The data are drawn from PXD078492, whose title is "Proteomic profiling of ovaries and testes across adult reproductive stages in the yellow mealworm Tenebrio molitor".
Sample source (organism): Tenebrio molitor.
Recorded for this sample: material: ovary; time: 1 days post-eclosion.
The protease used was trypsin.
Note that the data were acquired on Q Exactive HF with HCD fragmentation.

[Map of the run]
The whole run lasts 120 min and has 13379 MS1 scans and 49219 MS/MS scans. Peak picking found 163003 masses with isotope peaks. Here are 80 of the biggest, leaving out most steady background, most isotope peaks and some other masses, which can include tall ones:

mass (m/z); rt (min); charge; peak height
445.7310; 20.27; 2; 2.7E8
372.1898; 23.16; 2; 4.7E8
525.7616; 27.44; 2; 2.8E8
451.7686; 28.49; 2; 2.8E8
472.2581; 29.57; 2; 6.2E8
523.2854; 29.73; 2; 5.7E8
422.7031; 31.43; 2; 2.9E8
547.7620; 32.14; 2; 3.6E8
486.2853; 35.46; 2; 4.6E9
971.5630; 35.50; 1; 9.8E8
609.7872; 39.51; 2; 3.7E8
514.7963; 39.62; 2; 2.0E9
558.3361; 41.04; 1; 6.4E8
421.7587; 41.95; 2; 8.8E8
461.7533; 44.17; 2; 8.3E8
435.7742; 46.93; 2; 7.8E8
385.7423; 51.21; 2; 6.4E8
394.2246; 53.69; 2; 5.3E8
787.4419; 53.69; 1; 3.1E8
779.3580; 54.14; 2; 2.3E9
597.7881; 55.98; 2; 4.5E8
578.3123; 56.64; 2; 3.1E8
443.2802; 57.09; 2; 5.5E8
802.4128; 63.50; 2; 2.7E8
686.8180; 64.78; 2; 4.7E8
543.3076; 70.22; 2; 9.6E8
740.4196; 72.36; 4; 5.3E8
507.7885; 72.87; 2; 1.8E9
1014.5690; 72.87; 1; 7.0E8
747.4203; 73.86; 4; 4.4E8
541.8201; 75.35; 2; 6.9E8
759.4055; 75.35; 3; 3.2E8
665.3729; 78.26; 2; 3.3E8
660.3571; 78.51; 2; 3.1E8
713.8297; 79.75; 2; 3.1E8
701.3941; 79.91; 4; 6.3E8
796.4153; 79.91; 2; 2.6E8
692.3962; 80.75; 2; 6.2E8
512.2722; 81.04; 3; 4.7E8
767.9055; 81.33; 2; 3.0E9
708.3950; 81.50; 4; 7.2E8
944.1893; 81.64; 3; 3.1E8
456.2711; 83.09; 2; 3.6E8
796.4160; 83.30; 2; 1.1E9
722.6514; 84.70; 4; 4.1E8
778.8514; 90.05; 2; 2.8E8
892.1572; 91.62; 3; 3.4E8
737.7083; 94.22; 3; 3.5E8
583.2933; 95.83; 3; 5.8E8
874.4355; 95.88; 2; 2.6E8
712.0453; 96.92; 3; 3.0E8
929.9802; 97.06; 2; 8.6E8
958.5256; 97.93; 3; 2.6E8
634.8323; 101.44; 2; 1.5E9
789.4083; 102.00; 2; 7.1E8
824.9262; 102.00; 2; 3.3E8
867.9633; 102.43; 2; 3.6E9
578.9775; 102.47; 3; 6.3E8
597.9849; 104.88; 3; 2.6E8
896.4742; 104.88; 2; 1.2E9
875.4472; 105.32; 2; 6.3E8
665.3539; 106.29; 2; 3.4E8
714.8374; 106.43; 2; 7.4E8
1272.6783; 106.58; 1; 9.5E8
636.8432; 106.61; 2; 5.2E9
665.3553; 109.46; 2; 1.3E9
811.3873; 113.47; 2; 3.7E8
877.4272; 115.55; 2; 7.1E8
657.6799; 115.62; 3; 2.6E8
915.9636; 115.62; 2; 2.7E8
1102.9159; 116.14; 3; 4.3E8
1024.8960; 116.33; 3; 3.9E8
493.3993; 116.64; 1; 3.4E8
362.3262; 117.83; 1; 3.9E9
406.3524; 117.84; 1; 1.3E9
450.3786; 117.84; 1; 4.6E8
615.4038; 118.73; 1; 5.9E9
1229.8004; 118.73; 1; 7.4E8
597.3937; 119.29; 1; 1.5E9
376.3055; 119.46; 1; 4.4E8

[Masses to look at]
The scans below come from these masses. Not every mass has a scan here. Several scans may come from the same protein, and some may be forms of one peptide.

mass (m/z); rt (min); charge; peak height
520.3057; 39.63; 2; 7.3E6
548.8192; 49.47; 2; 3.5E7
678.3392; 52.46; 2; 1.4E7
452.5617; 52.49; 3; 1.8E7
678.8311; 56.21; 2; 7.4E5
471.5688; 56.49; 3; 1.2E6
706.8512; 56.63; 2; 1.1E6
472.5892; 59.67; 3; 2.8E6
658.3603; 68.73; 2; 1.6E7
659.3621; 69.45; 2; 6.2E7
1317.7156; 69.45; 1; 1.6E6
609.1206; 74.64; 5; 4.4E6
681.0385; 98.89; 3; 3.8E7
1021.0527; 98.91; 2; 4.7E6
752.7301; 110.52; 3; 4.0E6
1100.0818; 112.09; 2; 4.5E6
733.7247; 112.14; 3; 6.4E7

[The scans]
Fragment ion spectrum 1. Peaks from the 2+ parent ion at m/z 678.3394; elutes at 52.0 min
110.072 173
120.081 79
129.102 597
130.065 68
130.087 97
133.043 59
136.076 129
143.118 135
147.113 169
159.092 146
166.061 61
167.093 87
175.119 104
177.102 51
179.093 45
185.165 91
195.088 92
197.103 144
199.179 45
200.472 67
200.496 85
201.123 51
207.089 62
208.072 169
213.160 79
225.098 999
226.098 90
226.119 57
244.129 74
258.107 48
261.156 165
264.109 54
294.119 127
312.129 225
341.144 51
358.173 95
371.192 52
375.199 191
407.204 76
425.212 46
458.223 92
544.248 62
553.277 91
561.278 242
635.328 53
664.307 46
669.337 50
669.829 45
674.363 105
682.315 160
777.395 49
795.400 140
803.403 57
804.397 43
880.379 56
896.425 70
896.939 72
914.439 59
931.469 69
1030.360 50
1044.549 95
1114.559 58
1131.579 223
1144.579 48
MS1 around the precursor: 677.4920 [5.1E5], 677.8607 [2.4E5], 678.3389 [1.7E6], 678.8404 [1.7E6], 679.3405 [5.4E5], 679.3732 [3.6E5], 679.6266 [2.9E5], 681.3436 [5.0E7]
Best match: SHSLQEIWNNK, 0.99
Source protein: Apolipophorin (GEV33_014302, A0A8J6LD42)
What each peak is:
m/z 110.072: Imm-H
m/z 129.102: y1-18
m/z 130.087: y1-17
m/z 147.113: y1
m/z 159.092: Imm-W
m/z 197.103: a2
m/z 201.123: internal-SL
m/z 207.089: b2-18
m/z 225.098: b2
m/z 244.129: y2-17
m/z 258.107: internal-QE
m/z 261.156: y2
m/z 294.119: b3-18
m/z 312.129: b3
m/z 358.173: y3-17
m/z 371.192: internal-LQE
m/z 375.199: y3
m/z 407.204: b4-18
m/z 425.212: b4
m/z 458.223: internal-SLQE
m/z 544.248: y4-17
m/z 553.277: b5
m/z 561.278: y4
m/z 664.307: b6-18
m/z 669.337: p-18^2
m/z 669.829: p-17^2
m/z 674.363: y5
m/z 682.315: b6
m/z 777.395: b7-18
m/z 795.400: b7
m/z 803.403: y6
m/z 914.439: y7-17
m/z 931.469: y7
m/z 1044.549: y8
m/z 1114.559: y9-17
m/z 1131.579: y9

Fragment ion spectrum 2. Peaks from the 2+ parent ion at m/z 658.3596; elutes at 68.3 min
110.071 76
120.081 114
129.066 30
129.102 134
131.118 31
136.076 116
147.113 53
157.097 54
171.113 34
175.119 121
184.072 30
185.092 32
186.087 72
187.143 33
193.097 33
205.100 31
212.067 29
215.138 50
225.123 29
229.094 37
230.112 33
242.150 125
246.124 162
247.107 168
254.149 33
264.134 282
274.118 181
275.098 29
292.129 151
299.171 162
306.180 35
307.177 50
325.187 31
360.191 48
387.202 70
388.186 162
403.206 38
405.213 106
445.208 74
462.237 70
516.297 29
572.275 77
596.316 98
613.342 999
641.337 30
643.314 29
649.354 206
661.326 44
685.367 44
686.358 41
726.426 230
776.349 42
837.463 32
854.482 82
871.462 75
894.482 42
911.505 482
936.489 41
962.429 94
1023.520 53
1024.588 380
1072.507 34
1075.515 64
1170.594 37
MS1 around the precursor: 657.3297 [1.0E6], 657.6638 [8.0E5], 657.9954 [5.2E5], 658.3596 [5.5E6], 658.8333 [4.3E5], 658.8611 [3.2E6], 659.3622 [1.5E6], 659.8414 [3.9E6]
Best match: QYLGQIPLNNR, 0.99
Source protein: Apolipophorin (GEV33_014302, A0A8J6LD42)
What each peak is:
m/z 136.076: Imm-Y
m/z 171.113: internal-LG
m/z 175.119: y1
m/z 186.087: internal-GQ
m/z 229.094: internal-NN
m/z 264.134: a2
m/z 274.118: b2-18
m/z 292.129: b2
m/z 299.171: internal-LGQ
m/z 307.177: y5^2
m/z 325.187: internal-PLN
m/z 387.202: b3-18
m/z 388.186: b3-17
m/z 403.206: y3
m/z 405.213: b3
m/z 445.208: b4-17
m/z 462.237: b4
m/z 596.316: y5-17
m/z 613.342: y5
m/z 649.354: p-18^2
m/z 685.367: b6-18
m/z 686.358: b6-17
m/z 726.426: y6
m/z 837.463: y7-17
m/z 854.482: y7
m/z 894.482: y8-17
m/z 911.505: y8
m/z 1024.588: y9
Another precursor seems to contribute: LQLWDTAGQER, charge 2, m/z 658.83; its peaks: b2 242.150, y6 661.326, y7 776.349, y8 962.429, y9 1075.515

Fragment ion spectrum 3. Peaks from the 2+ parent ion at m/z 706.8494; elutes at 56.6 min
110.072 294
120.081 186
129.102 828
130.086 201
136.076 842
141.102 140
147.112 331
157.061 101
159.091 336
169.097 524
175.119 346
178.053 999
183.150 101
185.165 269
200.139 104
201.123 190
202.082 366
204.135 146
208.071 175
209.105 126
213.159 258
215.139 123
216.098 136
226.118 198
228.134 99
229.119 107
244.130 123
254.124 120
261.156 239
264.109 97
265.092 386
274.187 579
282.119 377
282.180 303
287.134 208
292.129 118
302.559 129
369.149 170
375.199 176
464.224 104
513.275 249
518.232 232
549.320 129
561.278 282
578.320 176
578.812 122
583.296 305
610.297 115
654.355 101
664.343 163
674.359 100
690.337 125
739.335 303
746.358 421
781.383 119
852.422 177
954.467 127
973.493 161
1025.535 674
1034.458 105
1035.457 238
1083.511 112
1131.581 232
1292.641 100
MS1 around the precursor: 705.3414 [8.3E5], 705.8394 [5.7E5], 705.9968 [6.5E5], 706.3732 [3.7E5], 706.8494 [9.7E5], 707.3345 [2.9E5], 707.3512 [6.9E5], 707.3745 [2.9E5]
Against scan 1, the neutral mass is about 57.02 Da heavier. Recurring here: scan 1's y1, y2, y3, y4, y5 and y9. Shifted by that mass: that scan's b2 to 282.119, b3 to 369.149, b5 to 610.297, b6 to 739.335, b7 to 852.422.
Best match: SH(+57.02)SLQEIWNNK, 0.55; else (+57.02)-SHSLQEIWNNK, 0.15; else anything else, 0.30
Positional isomers that this scan does not fully resolve.
Source protein: Apolipophorin (GEV33_014302, A0A8J6LD42), if the peptide is right
What each peak is for the leading candidate:
m/z 110.072: Imm-H
m/z 129.102: y1-18
m/z 130.086: y1-17
m/z 147.112: y1
m/z 159.091: Imm-W
m/z 244.130: y2-17
m/z 254.124: a2
m/z 261.156: y2
m/z 264.109: b2-18
m/z 282.119: b2
m/z 369.149: b3
m/z 375.199: y3
m/z 464.224: b4-18
m/z 561.278: y4
m/z 610.297: b5
m/z 674.359: y5
m/z 739.335: b6
m/z 852.422: b7
m/z 1131.581: y9

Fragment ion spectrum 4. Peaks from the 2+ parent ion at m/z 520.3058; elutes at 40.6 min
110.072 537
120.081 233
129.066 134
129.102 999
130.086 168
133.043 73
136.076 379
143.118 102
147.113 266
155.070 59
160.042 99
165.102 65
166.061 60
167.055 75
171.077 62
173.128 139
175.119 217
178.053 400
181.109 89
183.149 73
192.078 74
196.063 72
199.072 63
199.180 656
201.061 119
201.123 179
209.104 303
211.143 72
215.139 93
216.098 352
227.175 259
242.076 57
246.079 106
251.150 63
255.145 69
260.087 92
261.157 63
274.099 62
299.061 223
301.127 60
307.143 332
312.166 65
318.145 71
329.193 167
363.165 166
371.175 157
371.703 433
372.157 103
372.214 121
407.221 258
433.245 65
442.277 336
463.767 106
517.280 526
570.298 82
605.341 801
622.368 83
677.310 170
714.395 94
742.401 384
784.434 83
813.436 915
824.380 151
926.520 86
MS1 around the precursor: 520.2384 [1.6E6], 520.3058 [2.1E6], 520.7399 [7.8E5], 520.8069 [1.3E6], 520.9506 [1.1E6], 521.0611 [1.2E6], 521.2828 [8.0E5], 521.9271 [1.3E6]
Best match: LIAHYLGPR, 0.99
Source protein: Apolipophorin (GEV33_014302, A0A8J6LD42)
What each peak is:
m/z 110.072: Imm-H
m/z 136.076: Imm-Y
m/z 175.119: y1
m/z 181.109: internal-AH-28
m/z 199.180: a2
m/z 209.104: internal-AH
m/z 227.175: b2
m/z 255.145: y2-17
m/z 301.127: internal-HY
m/z 312.166: y3-17
m/z 329.193: y3
m/z 371.703: y6^2
m/z 407.221: y7^2
m/z 442.277: y4
m/z 463.767: y8^2
m/z 605.341: y5
m/z 742.401: y6
m/z 813.436: y7
m/z 926.520: y8

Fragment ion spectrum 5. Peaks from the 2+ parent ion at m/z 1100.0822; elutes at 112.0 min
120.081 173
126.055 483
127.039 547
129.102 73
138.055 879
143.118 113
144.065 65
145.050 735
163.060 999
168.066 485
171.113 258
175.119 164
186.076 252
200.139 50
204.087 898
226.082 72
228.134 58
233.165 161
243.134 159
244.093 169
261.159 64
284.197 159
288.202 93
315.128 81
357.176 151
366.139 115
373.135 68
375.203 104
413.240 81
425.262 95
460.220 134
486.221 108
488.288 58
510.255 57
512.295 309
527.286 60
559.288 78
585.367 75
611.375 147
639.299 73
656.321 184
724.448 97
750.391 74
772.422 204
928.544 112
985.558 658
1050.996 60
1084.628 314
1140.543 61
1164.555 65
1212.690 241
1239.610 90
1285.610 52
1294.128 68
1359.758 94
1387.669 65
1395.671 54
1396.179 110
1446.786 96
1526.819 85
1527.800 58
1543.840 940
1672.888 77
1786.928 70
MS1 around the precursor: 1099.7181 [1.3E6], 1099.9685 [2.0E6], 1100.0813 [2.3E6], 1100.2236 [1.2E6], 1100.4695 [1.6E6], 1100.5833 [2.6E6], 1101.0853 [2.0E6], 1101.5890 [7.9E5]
Best match: AVLENEPSFQVGGFIVSHLR, 0.99
Source protein: Apolipophorin (GEV33_014302, A0A8J6LD42)
What each peak is:
m/z 120.081: Imm-F
m/z 143.118: a2
m/z 171.113: b2
m/z 175.119: y1
m/z 284.197: b3
m/z 288.202: y2
m/z 357.176: internal-LEN
m/z 373.135: internal-ENE
m/z 375.203: internal-FQV
m/z 413.240: b4
m/z 425.262: y3
m/z 460.220: internal-PSFQ
m/z 486.221: internal-LENE
m/z 510.255: b5-17
m/z 512.295: y4
m/z 527.286: b5
m/z 559.288: internal-PSFQV
m/z 639.299: b6-17
m/z 656.321: b6
m/z 724.448: y6
m/z 772.422: y14^2
m/z 928.544: y8
m/z 985.558: y9
m/z 1084.628: y10
m/z 1212.690: y11
m/z 1359.758: y12
m/z 1446.786: y13
m/z 1526.819: y14-17
m/z 1543.840: y14
m/z 1672.888: y15
m/z 1786.928: y16

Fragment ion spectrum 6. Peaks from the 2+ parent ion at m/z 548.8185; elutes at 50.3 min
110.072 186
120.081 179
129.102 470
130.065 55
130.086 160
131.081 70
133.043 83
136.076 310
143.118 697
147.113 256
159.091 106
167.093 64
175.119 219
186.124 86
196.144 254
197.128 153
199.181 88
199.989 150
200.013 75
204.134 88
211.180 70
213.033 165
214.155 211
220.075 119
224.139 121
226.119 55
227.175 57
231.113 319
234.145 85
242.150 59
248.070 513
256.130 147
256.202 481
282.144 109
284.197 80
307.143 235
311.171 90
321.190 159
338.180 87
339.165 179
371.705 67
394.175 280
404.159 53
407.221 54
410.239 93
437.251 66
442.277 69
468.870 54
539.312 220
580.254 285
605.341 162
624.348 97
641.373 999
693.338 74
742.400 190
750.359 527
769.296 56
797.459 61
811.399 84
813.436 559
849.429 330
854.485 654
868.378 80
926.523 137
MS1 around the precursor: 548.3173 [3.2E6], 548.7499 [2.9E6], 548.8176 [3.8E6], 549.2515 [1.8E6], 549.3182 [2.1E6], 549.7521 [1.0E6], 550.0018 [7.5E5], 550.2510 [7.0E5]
Against scan 4, this peptide measures about 57.03 Da heavier. Shared peaks include that scan's y1, y4, y5, y6, y6^2, y7, y7^2 and y8. Shifted by that mass: scan 4's b2 to 284.197.
Best match: (+57.02)-LIAHYLGPR, 0.75; else anything else, 0.25
Source protein: Apolipophorin (GEV33_014302, A0A8J6LD42), if the peptide is right
What each peak is:
m/z 110.072: Imm-H
m/z 136.076: Imm-Y
m/z 143.118: a1
m/z 175.119: y1
m/z 256.202: a2
m/z 284.197: b2
m/z 371.705: y6^2
m/z 407.221: y7^2
m/z 442.277: y4
m/z 605.341: y5
m/z 742.400: y6
m/z 813.436: y7
m/z 926.523: y8

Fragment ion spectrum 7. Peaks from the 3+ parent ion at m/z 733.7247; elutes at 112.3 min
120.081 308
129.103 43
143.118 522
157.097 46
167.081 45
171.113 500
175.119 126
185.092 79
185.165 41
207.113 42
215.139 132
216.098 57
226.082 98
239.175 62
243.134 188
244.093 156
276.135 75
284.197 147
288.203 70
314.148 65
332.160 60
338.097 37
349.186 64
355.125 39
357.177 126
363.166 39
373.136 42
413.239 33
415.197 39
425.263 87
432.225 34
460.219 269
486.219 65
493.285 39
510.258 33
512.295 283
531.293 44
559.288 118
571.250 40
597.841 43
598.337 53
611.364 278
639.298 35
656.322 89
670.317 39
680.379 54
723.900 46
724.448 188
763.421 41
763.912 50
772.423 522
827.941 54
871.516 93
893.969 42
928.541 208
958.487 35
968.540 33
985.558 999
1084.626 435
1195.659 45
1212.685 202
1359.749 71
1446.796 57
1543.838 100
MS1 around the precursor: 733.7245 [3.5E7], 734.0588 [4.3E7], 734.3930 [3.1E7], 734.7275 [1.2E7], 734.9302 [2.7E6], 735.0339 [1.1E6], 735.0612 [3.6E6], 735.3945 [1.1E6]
Same neutral mass as scan 5, at another charge and at about the same time. Shared peaks include that scan's y8, y9, y10, y11, y12, y13, y14 and y14^2.
Best match: AVLENEPSFQVGGFIVSHLR, 0.99
Source protein: Apolipophorin (GEV33_014302, A0A8J6LD42)
What each peak is:
m/z 120.081: Imm-F
m/z 129.103: internal-VG-28
m/z 143.118: a2
m/z 157.097: internal-VG
m/z 167.081: internal-PS-18
m/z 171.113: b2
m/z 175.119: y1
m/z 185.092: internal-PS
m/z 215.139: internal-LE-28
m/z 216.098: internal-EN-28
m/z 226.082: internal-EN-18
m/z 243.134: internal-LE
m/z 244.093: internal-EN
m/z 276.135: internal-FQ
m/z 284.197: b3
m/z 288.203: y2
m/z 314.148: internal-PSF-18
m/z 332.160: internal-PSF
m/z 355.125: internal-ENE-18
m/z 357.177: internal-LEN
m/z 363.166: internal-SFQ
m/z 373.136: internal-ENE
m/z 413.239: b4
m/z 425.263: y3
m/z 432.225: internal-FQVG
m/z 460.219: internal-PSFQ
m/z 486.219: internal-LENE
m/z 493.285: y9^2
m/z 510.258: b5-17
m/z 512.295: y4
m/z 559.288: internal-PSFQV
m/z 597.841: y11-18^2
m/z 598.337: y11-17^2
m/z 611.364: y5
m/z 639.298: b6-17
m/z 656.322: b6
m/z 680.379: y12^2
m/z 723.900: y13^2
m/z 724.448: y6
m/z 763.421: y14-18^2
m/z 763.912: y14-17^2
m/z 772.423: y14^2
m/z 827.941: y15-18^2
m/z 871.516: y7
m/z 893.969: y16^2
m/z 928.541: y8
m/z 958.487: y17^2
m/z 968.540: y9-17
m/z 985.558: y9
m/z 1084.626: y10
m/z 1195.659: y11-17
m/z 1212.685: y11
m/z 1359.749: y12
m/z 1446.796: y13
m/z 1543.838: y14

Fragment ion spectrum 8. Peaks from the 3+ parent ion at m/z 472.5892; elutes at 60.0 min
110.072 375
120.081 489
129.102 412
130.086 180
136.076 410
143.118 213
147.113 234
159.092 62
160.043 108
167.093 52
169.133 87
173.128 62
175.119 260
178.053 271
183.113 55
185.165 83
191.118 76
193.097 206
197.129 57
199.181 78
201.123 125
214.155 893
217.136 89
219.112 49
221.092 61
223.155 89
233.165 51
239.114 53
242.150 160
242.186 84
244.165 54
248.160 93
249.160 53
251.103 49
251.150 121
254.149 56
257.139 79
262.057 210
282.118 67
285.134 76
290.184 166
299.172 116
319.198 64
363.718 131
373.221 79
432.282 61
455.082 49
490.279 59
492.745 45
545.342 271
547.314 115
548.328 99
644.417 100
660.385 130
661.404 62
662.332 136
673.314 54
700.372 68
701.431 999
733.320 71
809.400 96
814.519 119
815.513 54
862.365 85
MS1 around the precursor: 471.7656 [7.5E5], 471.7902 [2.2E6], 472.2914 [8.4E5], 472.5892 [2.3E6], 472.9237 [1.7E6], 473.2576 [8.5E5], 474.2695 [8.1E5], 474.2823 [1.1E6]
Best match: HLKEVFDDLATK, 0.99
Source protein: Apolipophorin (GEV33_014302, A0A8J6LD42)
What each peak is:
m/z 110.072: Imm-H
m/z 120.081: Imm-F
m/z 129.102: y1-18
m/z 130.086: y1-17
m/z 147.113: y1
m/z 223.155: a2
m/z 248.160: y2
m/z 251.150: b2
m/z 319.198: y3
m/z 432.282: y4
m/z 490.279: b4-18
m/z 492.745: b8^2
m/z 547.314: y5
m/z 662.332: y6
m/z 809.400: y7

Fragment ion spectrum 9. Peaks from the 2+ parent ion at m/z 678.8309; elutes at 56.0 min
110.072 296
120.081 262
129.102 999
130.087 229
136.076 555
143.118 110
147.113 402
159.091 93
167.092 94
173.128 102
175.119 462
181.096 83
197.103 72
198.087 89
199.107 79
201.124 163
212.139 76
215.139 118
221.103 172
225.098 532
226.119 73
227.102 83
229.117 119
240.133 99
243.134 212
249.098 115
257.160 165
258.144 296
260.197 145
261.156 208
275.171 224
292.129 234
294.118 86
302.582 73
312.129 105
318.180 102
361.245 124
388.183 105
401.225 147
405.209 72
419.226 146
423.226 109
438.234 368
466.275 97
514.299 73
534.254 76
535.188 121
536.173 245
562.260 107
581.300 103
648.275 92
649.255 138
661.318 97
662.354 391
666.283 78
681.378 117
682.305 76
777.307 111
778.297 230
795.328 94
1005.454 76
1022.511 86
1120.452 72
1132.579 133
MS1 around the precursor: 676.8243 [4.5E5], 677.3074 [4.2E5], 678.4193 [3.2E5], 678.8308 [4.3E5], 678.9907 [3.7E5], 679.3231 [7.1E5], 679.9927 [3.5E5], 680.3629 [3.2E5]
Relative to scan 1, the neutral mass is about 0.98 Da heavier. Shared peaks include scan 1's b2, b3, b6, y1 and y2. Moved by the same mass: scan 1's y4 to 562.260, y9 to 1132.579.
Best match: SHSLQEIWN(+0.98)NK, 0.80; else SHSLQEIWNN(+0.98)K, 0.15
Positional isomers that this scan does not fully resolve.
Source protein: Apolipophorin (GEV33_014302, A0A8J6LD42)
What each peak is for the leading candidate:
m/z 110.072: Imm-H
m/z 129.102: y1-18
m/z 130.087: y1-17
m/z 147.113: y1
m/z 159.091: Imm-W
m/z 197.103: a2
m/z 225.098: b2
m/z 261.156: y2
m/z 294.118: b3-18
m/z 312.129: b3
m/z 562.260: y4
m/z 682.305: b6
m/z 1132.579: y9

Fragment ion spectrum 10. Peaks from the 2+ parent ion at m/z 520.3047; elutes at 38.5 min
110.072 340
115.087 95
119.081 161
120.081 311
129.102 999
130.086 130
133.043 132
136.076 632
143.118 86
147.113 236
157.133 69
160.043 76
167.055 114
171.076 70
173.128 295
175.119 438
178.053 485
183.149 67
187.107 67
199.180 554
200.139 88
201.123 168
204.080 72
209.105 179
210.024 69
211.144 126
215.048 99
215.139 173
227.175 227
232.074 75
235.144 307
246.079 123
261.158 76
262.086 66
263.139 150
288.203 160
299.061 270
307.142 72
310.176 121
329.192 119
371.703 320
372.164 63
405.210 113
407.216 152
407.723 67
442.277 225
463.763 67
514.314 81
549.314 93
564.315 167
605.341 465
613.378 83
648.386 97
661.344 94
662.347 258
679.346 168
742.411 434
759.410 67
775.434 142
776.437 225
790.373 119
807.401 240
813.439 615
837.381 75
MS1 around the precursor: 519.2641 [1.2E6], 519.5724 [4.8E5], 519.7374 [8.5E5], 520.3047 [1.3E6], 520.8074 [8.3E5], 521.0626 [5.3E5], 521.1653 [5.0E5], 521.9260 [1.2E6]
The same precursor as scan 4, but 2 min earlier. Shared peaks include that scan's y1, y3, y4, y5, y6^2, y7, y7^2 and y8^2.
Best match: LIAHYLGPR, 0.99
Source protein: Apolipophorin (GEV33_014302, A0A8J6LD42)
What each peak is:
m/z 110.072: Imm-H
m/z 136.076: Imm-Y
m/z 175.119: y1
m/z 199.180: a2
m/z 227.175: b2
m/z 329.192: y3
m/z 371.703: y6^2
m/z 372.164: internal-AHY
m/z 407.216: y7^2
m/z 442.277: y4
m/z 463.763: y8^2
m/z 605.341: y5
m/z 813.439: y7

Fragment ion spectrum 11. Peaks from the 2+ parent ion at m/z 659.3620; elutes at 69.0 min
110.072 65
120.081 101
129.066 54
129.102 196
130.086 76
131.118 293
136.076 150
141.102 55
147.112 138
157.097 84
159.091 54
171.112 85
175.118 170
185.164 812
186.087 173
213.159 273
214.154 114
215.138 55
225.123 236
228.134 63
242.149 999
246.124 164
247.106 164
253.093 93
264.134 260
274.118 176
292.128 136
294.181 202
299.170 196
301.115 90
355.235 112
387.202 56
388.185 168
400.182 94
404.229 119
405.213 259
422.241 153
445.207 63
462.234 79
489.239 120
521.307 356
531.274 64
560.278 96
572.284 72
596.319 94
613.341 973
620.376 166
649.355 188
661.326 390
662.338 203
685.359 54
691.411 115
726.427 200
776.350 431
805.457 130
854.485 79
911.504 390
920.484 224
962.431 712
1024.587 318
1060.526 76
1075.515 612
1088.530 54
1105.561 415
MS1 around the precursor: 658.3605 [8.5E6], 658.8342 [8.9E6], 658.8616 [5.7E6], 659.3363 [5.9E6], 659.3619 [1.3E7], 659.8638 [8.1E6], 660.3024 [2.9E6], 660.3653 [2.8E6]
Best match: QYLGQIPLNNR selected as M+2, 0.99
Source protein: Apolipophorin (GEV33_014302, A0A8J6LD42)
What each peak is:
m/z 136.076: Imm-Y
m/z 175.118: y1
m/z 264.134: a2
m/z 274.118: b2-18
m/z 292.128: b2
m/z 299.170: internal-LGQ
m/z 387.202: b3-18
m/z 388.185: b3-17
m/z 405.213: b3
m/z 445.207: b4-17
m/z 462.234: b4
m/z 572.284: b5-18
m/z 596.319: y5-17
m/z 613.341: y5
m/z 649.355: p-18^2
m/z 685.359: b6-18
m/z 726.427: y6
m/z 854.485: y7
m/z 911.504: y8
m/z 1024.587: y9

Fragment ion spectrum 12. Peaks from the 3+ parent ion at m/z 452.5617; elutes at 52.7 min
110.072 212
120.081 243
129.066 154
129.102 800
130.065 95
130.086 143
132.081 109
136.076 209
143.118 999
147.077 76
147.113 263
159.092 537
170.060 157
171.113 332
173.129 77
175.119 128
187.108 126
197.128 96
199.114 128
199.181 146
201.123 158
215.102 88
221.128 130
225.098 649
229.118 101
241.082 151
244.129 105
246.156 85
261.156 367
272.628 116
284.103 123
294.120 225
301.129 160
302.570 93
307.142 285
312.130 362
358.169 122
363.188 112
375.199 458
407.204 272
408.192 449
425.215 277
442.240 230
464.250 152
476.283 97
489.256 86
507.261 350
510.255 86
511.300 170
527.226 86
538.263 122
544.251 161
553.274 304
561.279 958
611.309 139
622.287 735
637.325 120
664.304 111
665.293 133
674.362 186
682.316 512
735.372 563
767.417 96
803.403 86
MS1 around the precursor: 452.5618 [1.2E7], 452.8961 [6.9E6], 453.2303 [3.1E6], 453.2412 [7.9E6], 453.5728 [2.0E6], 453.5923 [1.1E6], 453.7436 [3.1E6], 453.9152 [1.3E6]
Same neutral mass as scan 1, at another charge. Shared peaks include scan 1's b5, b6, y1, y2, y3, y4, y5 and y6.
Best match: SHSLQEIWNNK, 0.99
Source protein: Apolipophorin (GEV33_014302, A0A8J6LD42)
What each peak is:
m/z 110.072: Imm-H
m/z 129.102: y1-18
m/z 130.086: y1-17
m/z 147.113: y1
m/z 159.092: Imm-W
m/z 173.129: internal-SL-28
m/z 201.123: internal-SL
m/z 225.098: b2
m/z 244.129: y2-17
m/z 261.156: y2
m/z 272.628: y4-17^2
m/z 294.120: b3-18
m/z 301.129: internal-WN
m/z 312.130: b3
m/z 358.169: y3-17
m/z 375.199: y3
m/z 407.204: b4-18
m/z 425.215: b4
m/z 544.251: y4-17
m/z 553.274: b5
m/z 561.279: y4
m/z 664.304: b6-18
m/z 665.293: b6-17
m/z 674.362: y5
m/z 682.316: b6
m/z 803.403: y6

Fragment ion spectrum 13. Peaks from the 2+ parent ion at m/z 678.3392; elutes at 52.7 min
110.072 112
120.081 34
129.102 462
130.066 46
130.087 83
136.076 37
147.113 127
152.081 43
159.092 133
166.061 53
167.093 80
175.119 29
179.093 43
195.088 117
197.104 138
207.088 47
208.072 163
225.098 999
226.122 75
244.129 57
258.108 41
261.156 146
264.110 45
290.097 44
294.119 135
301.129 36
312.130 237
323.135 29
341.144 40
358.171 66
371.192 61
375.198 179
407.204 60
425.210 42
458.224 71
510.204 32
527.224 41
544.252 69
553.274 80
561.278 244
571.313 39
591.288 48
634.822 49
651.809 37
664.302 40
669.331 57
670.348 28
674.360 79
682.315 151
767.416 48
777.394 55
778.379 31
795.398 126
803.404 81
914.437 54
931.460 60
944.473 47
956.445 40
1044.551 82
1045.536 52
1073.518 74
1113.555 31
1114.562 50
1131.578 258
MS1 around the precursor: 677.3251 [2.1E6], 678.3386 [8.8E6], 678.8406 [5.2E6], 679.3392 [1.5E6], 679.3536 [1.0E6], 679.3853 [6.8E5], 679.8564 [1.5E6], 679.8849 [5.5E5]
Same precursor as scan 1. The peaks in common include scan 1's y2, y3, y4, y5, y6, y7, y8 and y9.
Best match: SHSLQEIWNNK, 0.99
Source protein: Apolipophorin (GEV33_014302, A0A8J6LD42)
What each peak is:
m/z 110.072: Imm-H
m/z 129.102: y1-18
m/z 130.087: y1-17
m/z 147.113: y1
m/z 159.092: Imm-W
m/z 197.104: a2
m/z 207.088: b2-18
m/z 225.098: b2
m/z 244.129: y2-17
m/z 258.108: internal-QE
m/z 261.156: y2
m/z 294.119: b3-18
m/z 301.129: internal-WN
m/z 312.130: b3
m/z 358.171: y3-17
m/z 371.192: internal-LQE
m/z 375.198: y3
m/z 407.204: b4-18
m/z 425.210: b4
m/z 458.224: internal-SLQE
m/z 544.252: y4-17
m/z 553.274: b5
m/z 561.278: y4
m/z 634.822: y10^2
m/z 664.302: b6-18
m/z 669.331: p-18^2
m/z 674.360: y5
m/z 682.315: b6
m/z 777.394: b7-18
m/z 778.379: b7-17
m/z 795.398: b7
m/z 803.404: y6
m/z 914.437: y7-17
m/z 931.460: y7
m/z 1044.551: y8
m/z 1131.578: y9

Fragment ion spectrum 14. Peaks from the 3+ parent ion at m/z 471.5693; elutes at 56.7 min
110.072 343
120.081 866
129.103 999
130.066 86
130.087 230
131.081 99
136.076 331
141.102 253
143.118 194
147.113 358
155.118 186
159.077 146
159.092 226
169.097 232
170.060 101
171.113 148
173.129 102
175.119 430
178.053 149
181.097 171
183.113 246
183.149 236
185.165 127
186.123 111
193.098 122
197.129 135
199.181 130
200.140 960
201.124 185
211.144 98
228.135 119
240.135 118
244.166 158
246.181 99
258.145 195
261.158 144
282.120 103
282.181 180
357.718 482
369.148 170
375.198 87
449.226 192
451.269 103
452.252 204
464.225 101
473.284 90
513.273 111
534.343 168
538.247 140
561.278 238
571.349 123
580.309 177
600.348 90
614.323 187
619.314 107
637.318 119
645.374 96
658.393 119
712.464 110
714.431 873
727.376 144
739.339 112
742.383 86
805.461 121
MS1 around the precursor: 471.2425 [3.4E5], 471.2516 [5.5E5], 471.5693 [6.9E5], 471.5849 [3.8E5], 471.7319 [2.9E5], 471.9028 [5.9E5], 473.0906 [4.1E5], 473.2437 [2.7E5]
Compared with scan 1, this peptide measures about 57.02 Da heavier. The peaks in common include that scan's y1, y2, y3 and y4. Moved by the same mass: that scan's b2 to 282.120, b3 to 369.148, b6 to 739.339.
Best match: (+57.02)-SHSLQEIWNNK, 0.65; else SH(+57.02)SLQEIWNNK, 0.10; else anything else, 0.25
Positional isomers that this scan does not fully resolve.
Source protein: Apolipophorin (GEV33_014302, A0A8J6LD42), if the peptide is right
What each peak is for the leading candidate:
m/z 110.072: Imm-H
m/z 129.103: y1-18
m/z 130.087: y1-17
m/z 131.081: y2^2
m/z 147.113: y1
m/z 159.092: Imm-W
m/z 261.158: y2
m/z 282.120: b2
m/z 369.148: b3
m/z 375.198: y3
m/z 464.225: b4-18
m/z 561.278: y4
m/z 739.339: b6

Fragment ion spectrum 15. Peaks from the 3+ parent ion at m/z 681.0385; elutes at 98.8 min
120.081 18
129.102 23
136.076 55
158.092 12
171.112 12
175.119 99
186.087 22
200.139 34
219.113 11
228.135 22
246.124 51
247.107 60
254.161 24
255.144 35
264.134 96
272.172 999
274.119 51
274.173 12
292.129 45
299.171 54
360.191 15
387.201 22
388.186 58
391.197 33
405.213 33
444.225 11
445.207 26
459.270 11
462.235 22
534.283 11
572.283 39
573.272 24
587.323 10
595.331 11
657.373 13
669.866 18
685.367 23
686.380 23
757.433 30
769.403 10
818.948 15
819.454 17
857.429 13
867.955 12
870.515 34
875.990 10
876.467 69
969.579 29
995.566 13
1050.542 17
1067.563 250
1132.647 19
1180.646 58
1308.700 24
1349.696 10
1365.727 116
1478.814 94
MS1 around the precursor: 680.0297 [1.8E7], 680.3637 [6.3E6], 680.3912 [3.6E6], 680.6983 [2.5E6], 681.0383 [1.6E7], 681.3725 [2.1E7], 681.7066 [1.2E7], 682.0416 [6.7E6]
Relative to scan 2, the neutral mass is about 725.39 Da heavier. Recurring here: scan 2's b2, b3, b4 and y1. Moved by the same mass, divided by the ion's charge: scan 2's y5^2 to 669.866 (y11^2 here).
Best match: QYLGQIPLNNRFPIDPR, 0.98
Source protein: Apolipophorin (GEV33_014302, A0A8J6LD42)
What each peak is:
m/z 120.081: Imm-F
m/z 136.076: Imm-Y
m/z 158.092: y1-17
m/z 171.112: internal-LG
m/z 175.119: y1
m/z 186.087: internal-GQ
m/z 200.139: internal-LN-28
m/z 228.135: internal-LN
m/z 254.161: y2-18
m/z 255.144: y2-17
m/z 264.134: a2
m/z 272.172: y2
m/z 274.119: b2-18
m/z 292.129: b2
m/z 299.171: y5^2
m/z 387.201: y3
m/z 388.186: b3-17
m/z 405.213: b3
m/z 444.225: b4-18
m/z 445.207: b4-17
m/z 462.235: b4
m/z 572.283: b5-18
m/z 573.272: b5-17
m/z 595.331: internal-PLNNR
m/z 669.866: y11^2
m/z 685.367: b6-18
m/z 818.948: y14^2
m/z 819.454: y14^2 M+1
m/z 876.467: b15-18^2

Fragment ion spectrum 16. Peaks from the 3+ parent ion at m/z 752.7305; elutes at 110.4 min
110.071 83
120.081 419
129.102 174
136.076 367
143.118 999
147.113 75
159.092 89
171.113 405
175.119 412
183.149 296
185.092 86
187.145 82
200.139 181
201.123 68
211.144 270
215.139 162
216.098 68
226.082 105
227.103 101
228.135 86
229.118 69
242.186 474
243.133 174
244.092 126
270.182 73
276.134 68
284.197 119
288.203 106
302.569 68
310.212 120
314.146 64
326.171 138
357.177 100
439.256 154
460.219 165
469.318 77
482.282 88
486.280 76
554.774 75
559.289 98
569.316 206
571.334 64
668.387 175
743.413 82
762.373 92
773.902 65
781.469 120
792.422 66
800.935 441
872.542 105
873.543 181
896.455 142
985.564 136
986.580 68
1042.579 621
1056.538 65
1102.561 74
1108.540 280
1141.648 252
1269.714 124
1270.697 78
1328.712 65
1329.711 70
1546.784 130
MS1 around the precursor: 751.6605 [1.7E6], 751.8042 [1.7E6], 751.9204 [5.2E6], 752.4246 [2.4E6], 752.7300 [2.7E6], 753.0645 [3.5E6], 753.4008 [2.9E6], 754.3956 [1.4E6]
Compared with scan 7, the neutral mass is about 57.02 Da heavier. Shared peaks include that scan's b2, b3, y1 and y2. Moved by the same mass: that scan's y3 to 482.282, y4 to 569.316, y5 to 668.387, y6 to 781.469, y8 to 985.564.
Best match: AVLENEPSFQVGGFIVSH(+57.02)LR, 0.90
Source protein: Apolipophorin (GEV33_014302, A0A8J6LD42)
What each peak is:
m/z 110.071: Imm-H
m/z 120.081: Imm-F
m/z 143.118: a2
m/z 171.113: b2
m/z 175.119: y1
m/z 185.092: internal-PS
m/z 200.139: internal-QV-28
m/z 215.139: internal-LE-28
m/z 216.098: internal-EN-28
m/z 226.082: internal-EN-18
m/z 227.103: internal-EP
m/z 228.135: internal-QV
m/z 243.133: internal-LE
m/z 244.092: internal-EN
m/z 276.134: internal-FQ
m/z 284.197: b3
m/z 288.203: y2
m/z 357.177: internal-LEN
m/z 460.219: internal-PSFQ
m/z 482.282: y3
m/z 559.289: internal-PSFQV
m/z 569.316: y4
m/z 571.334: y10^2
m/z 668.387: y5
m/z 781.469: y6
m/z 792.422: y14-17^2
m/z 800.935: y14^2
m/z 985.564: y8
m/z 1042.579: y9
m/z 1141.648: y10
m/z 1269.714: y11

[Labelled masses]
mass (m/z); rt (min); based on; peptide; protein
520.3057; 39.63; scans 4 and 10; LIAHYLGPR; Apolipophorin (A0A8J6LD42)
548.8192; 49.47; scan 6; (+57.02)-LIAHYLGPR (uncertain); Apolipophorin (A0A8J6LD42), if the peptide is right
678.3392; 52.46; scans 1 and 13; SHSLQEIWNNK; Apolipophorin (A0A8J6LD42)
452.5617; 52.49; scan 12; SHSLQEIWNNK; Apolipophorin (A0A8J6LD42)
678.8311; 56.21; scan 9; SHSLQEIWN(+0.98)NK (site uncertain); Apolipophorin (A0A8J6LD42)
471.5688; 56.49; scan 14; (+57.02)-SHSLQEIWNNK (uncertain); Apolipophorin (A0A8J6LD42), if the peptide is right
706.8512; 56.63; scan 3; SH(+57.02)SLQEIWNNK (uncertain); Apolipophorin (A0A8J6LD42), if the peptide is right
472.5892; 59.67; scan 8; HLKEVFDDLATK; Apolipophorin (A0A8J6LD42)
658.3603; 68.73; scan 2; QYLGQIPLNNR; Apolipophorin (A0A8J6LD42)
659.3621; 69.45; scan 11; QYLGQIPLNNR selected as M+2; Apolipophorin (A0A8J6LD42)
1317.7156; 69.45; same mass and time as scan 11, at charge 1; QYLGQIPLNNR selected as M+2; Apolipophorin (A0A8J6LD42)
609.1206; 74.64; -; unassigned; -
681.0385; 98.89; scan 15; QYLGQIPLNNRFPIDPR; Apolipophorin (A0A8J6LD42)
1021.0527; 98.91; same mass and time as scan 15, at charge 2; QYLGQIPLNNRFPIDPR; Apolipophorin (A0A8J6LD42)
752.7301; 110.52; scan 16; AVLENEPSFQVGGFIVSH(+57.02)LR; Apolipophorin (A0A8J6LD42)
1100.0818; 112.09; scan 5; AVLENEPSFQVGGFIVSHLR; Apolipophorin (A0A8J6LD42)
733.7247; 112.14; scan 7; AVLENEPSFQVGGFIVSHLR; Apolipophorin (A0A8J6LD42)

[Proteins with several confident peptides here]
- Scans 1, 2, 4, 5, 7, 8, 9, 10, 11, 12, 13, 15 and 16: 6 peptides of Apolipophorin (GEV33_014302, A0A8J6LD42). These scans cover residues 556-575, 590-606, 671-679, 684-694 and 697-708 of its 3355 residues. Scans 3, 6 and 14 may belong here too.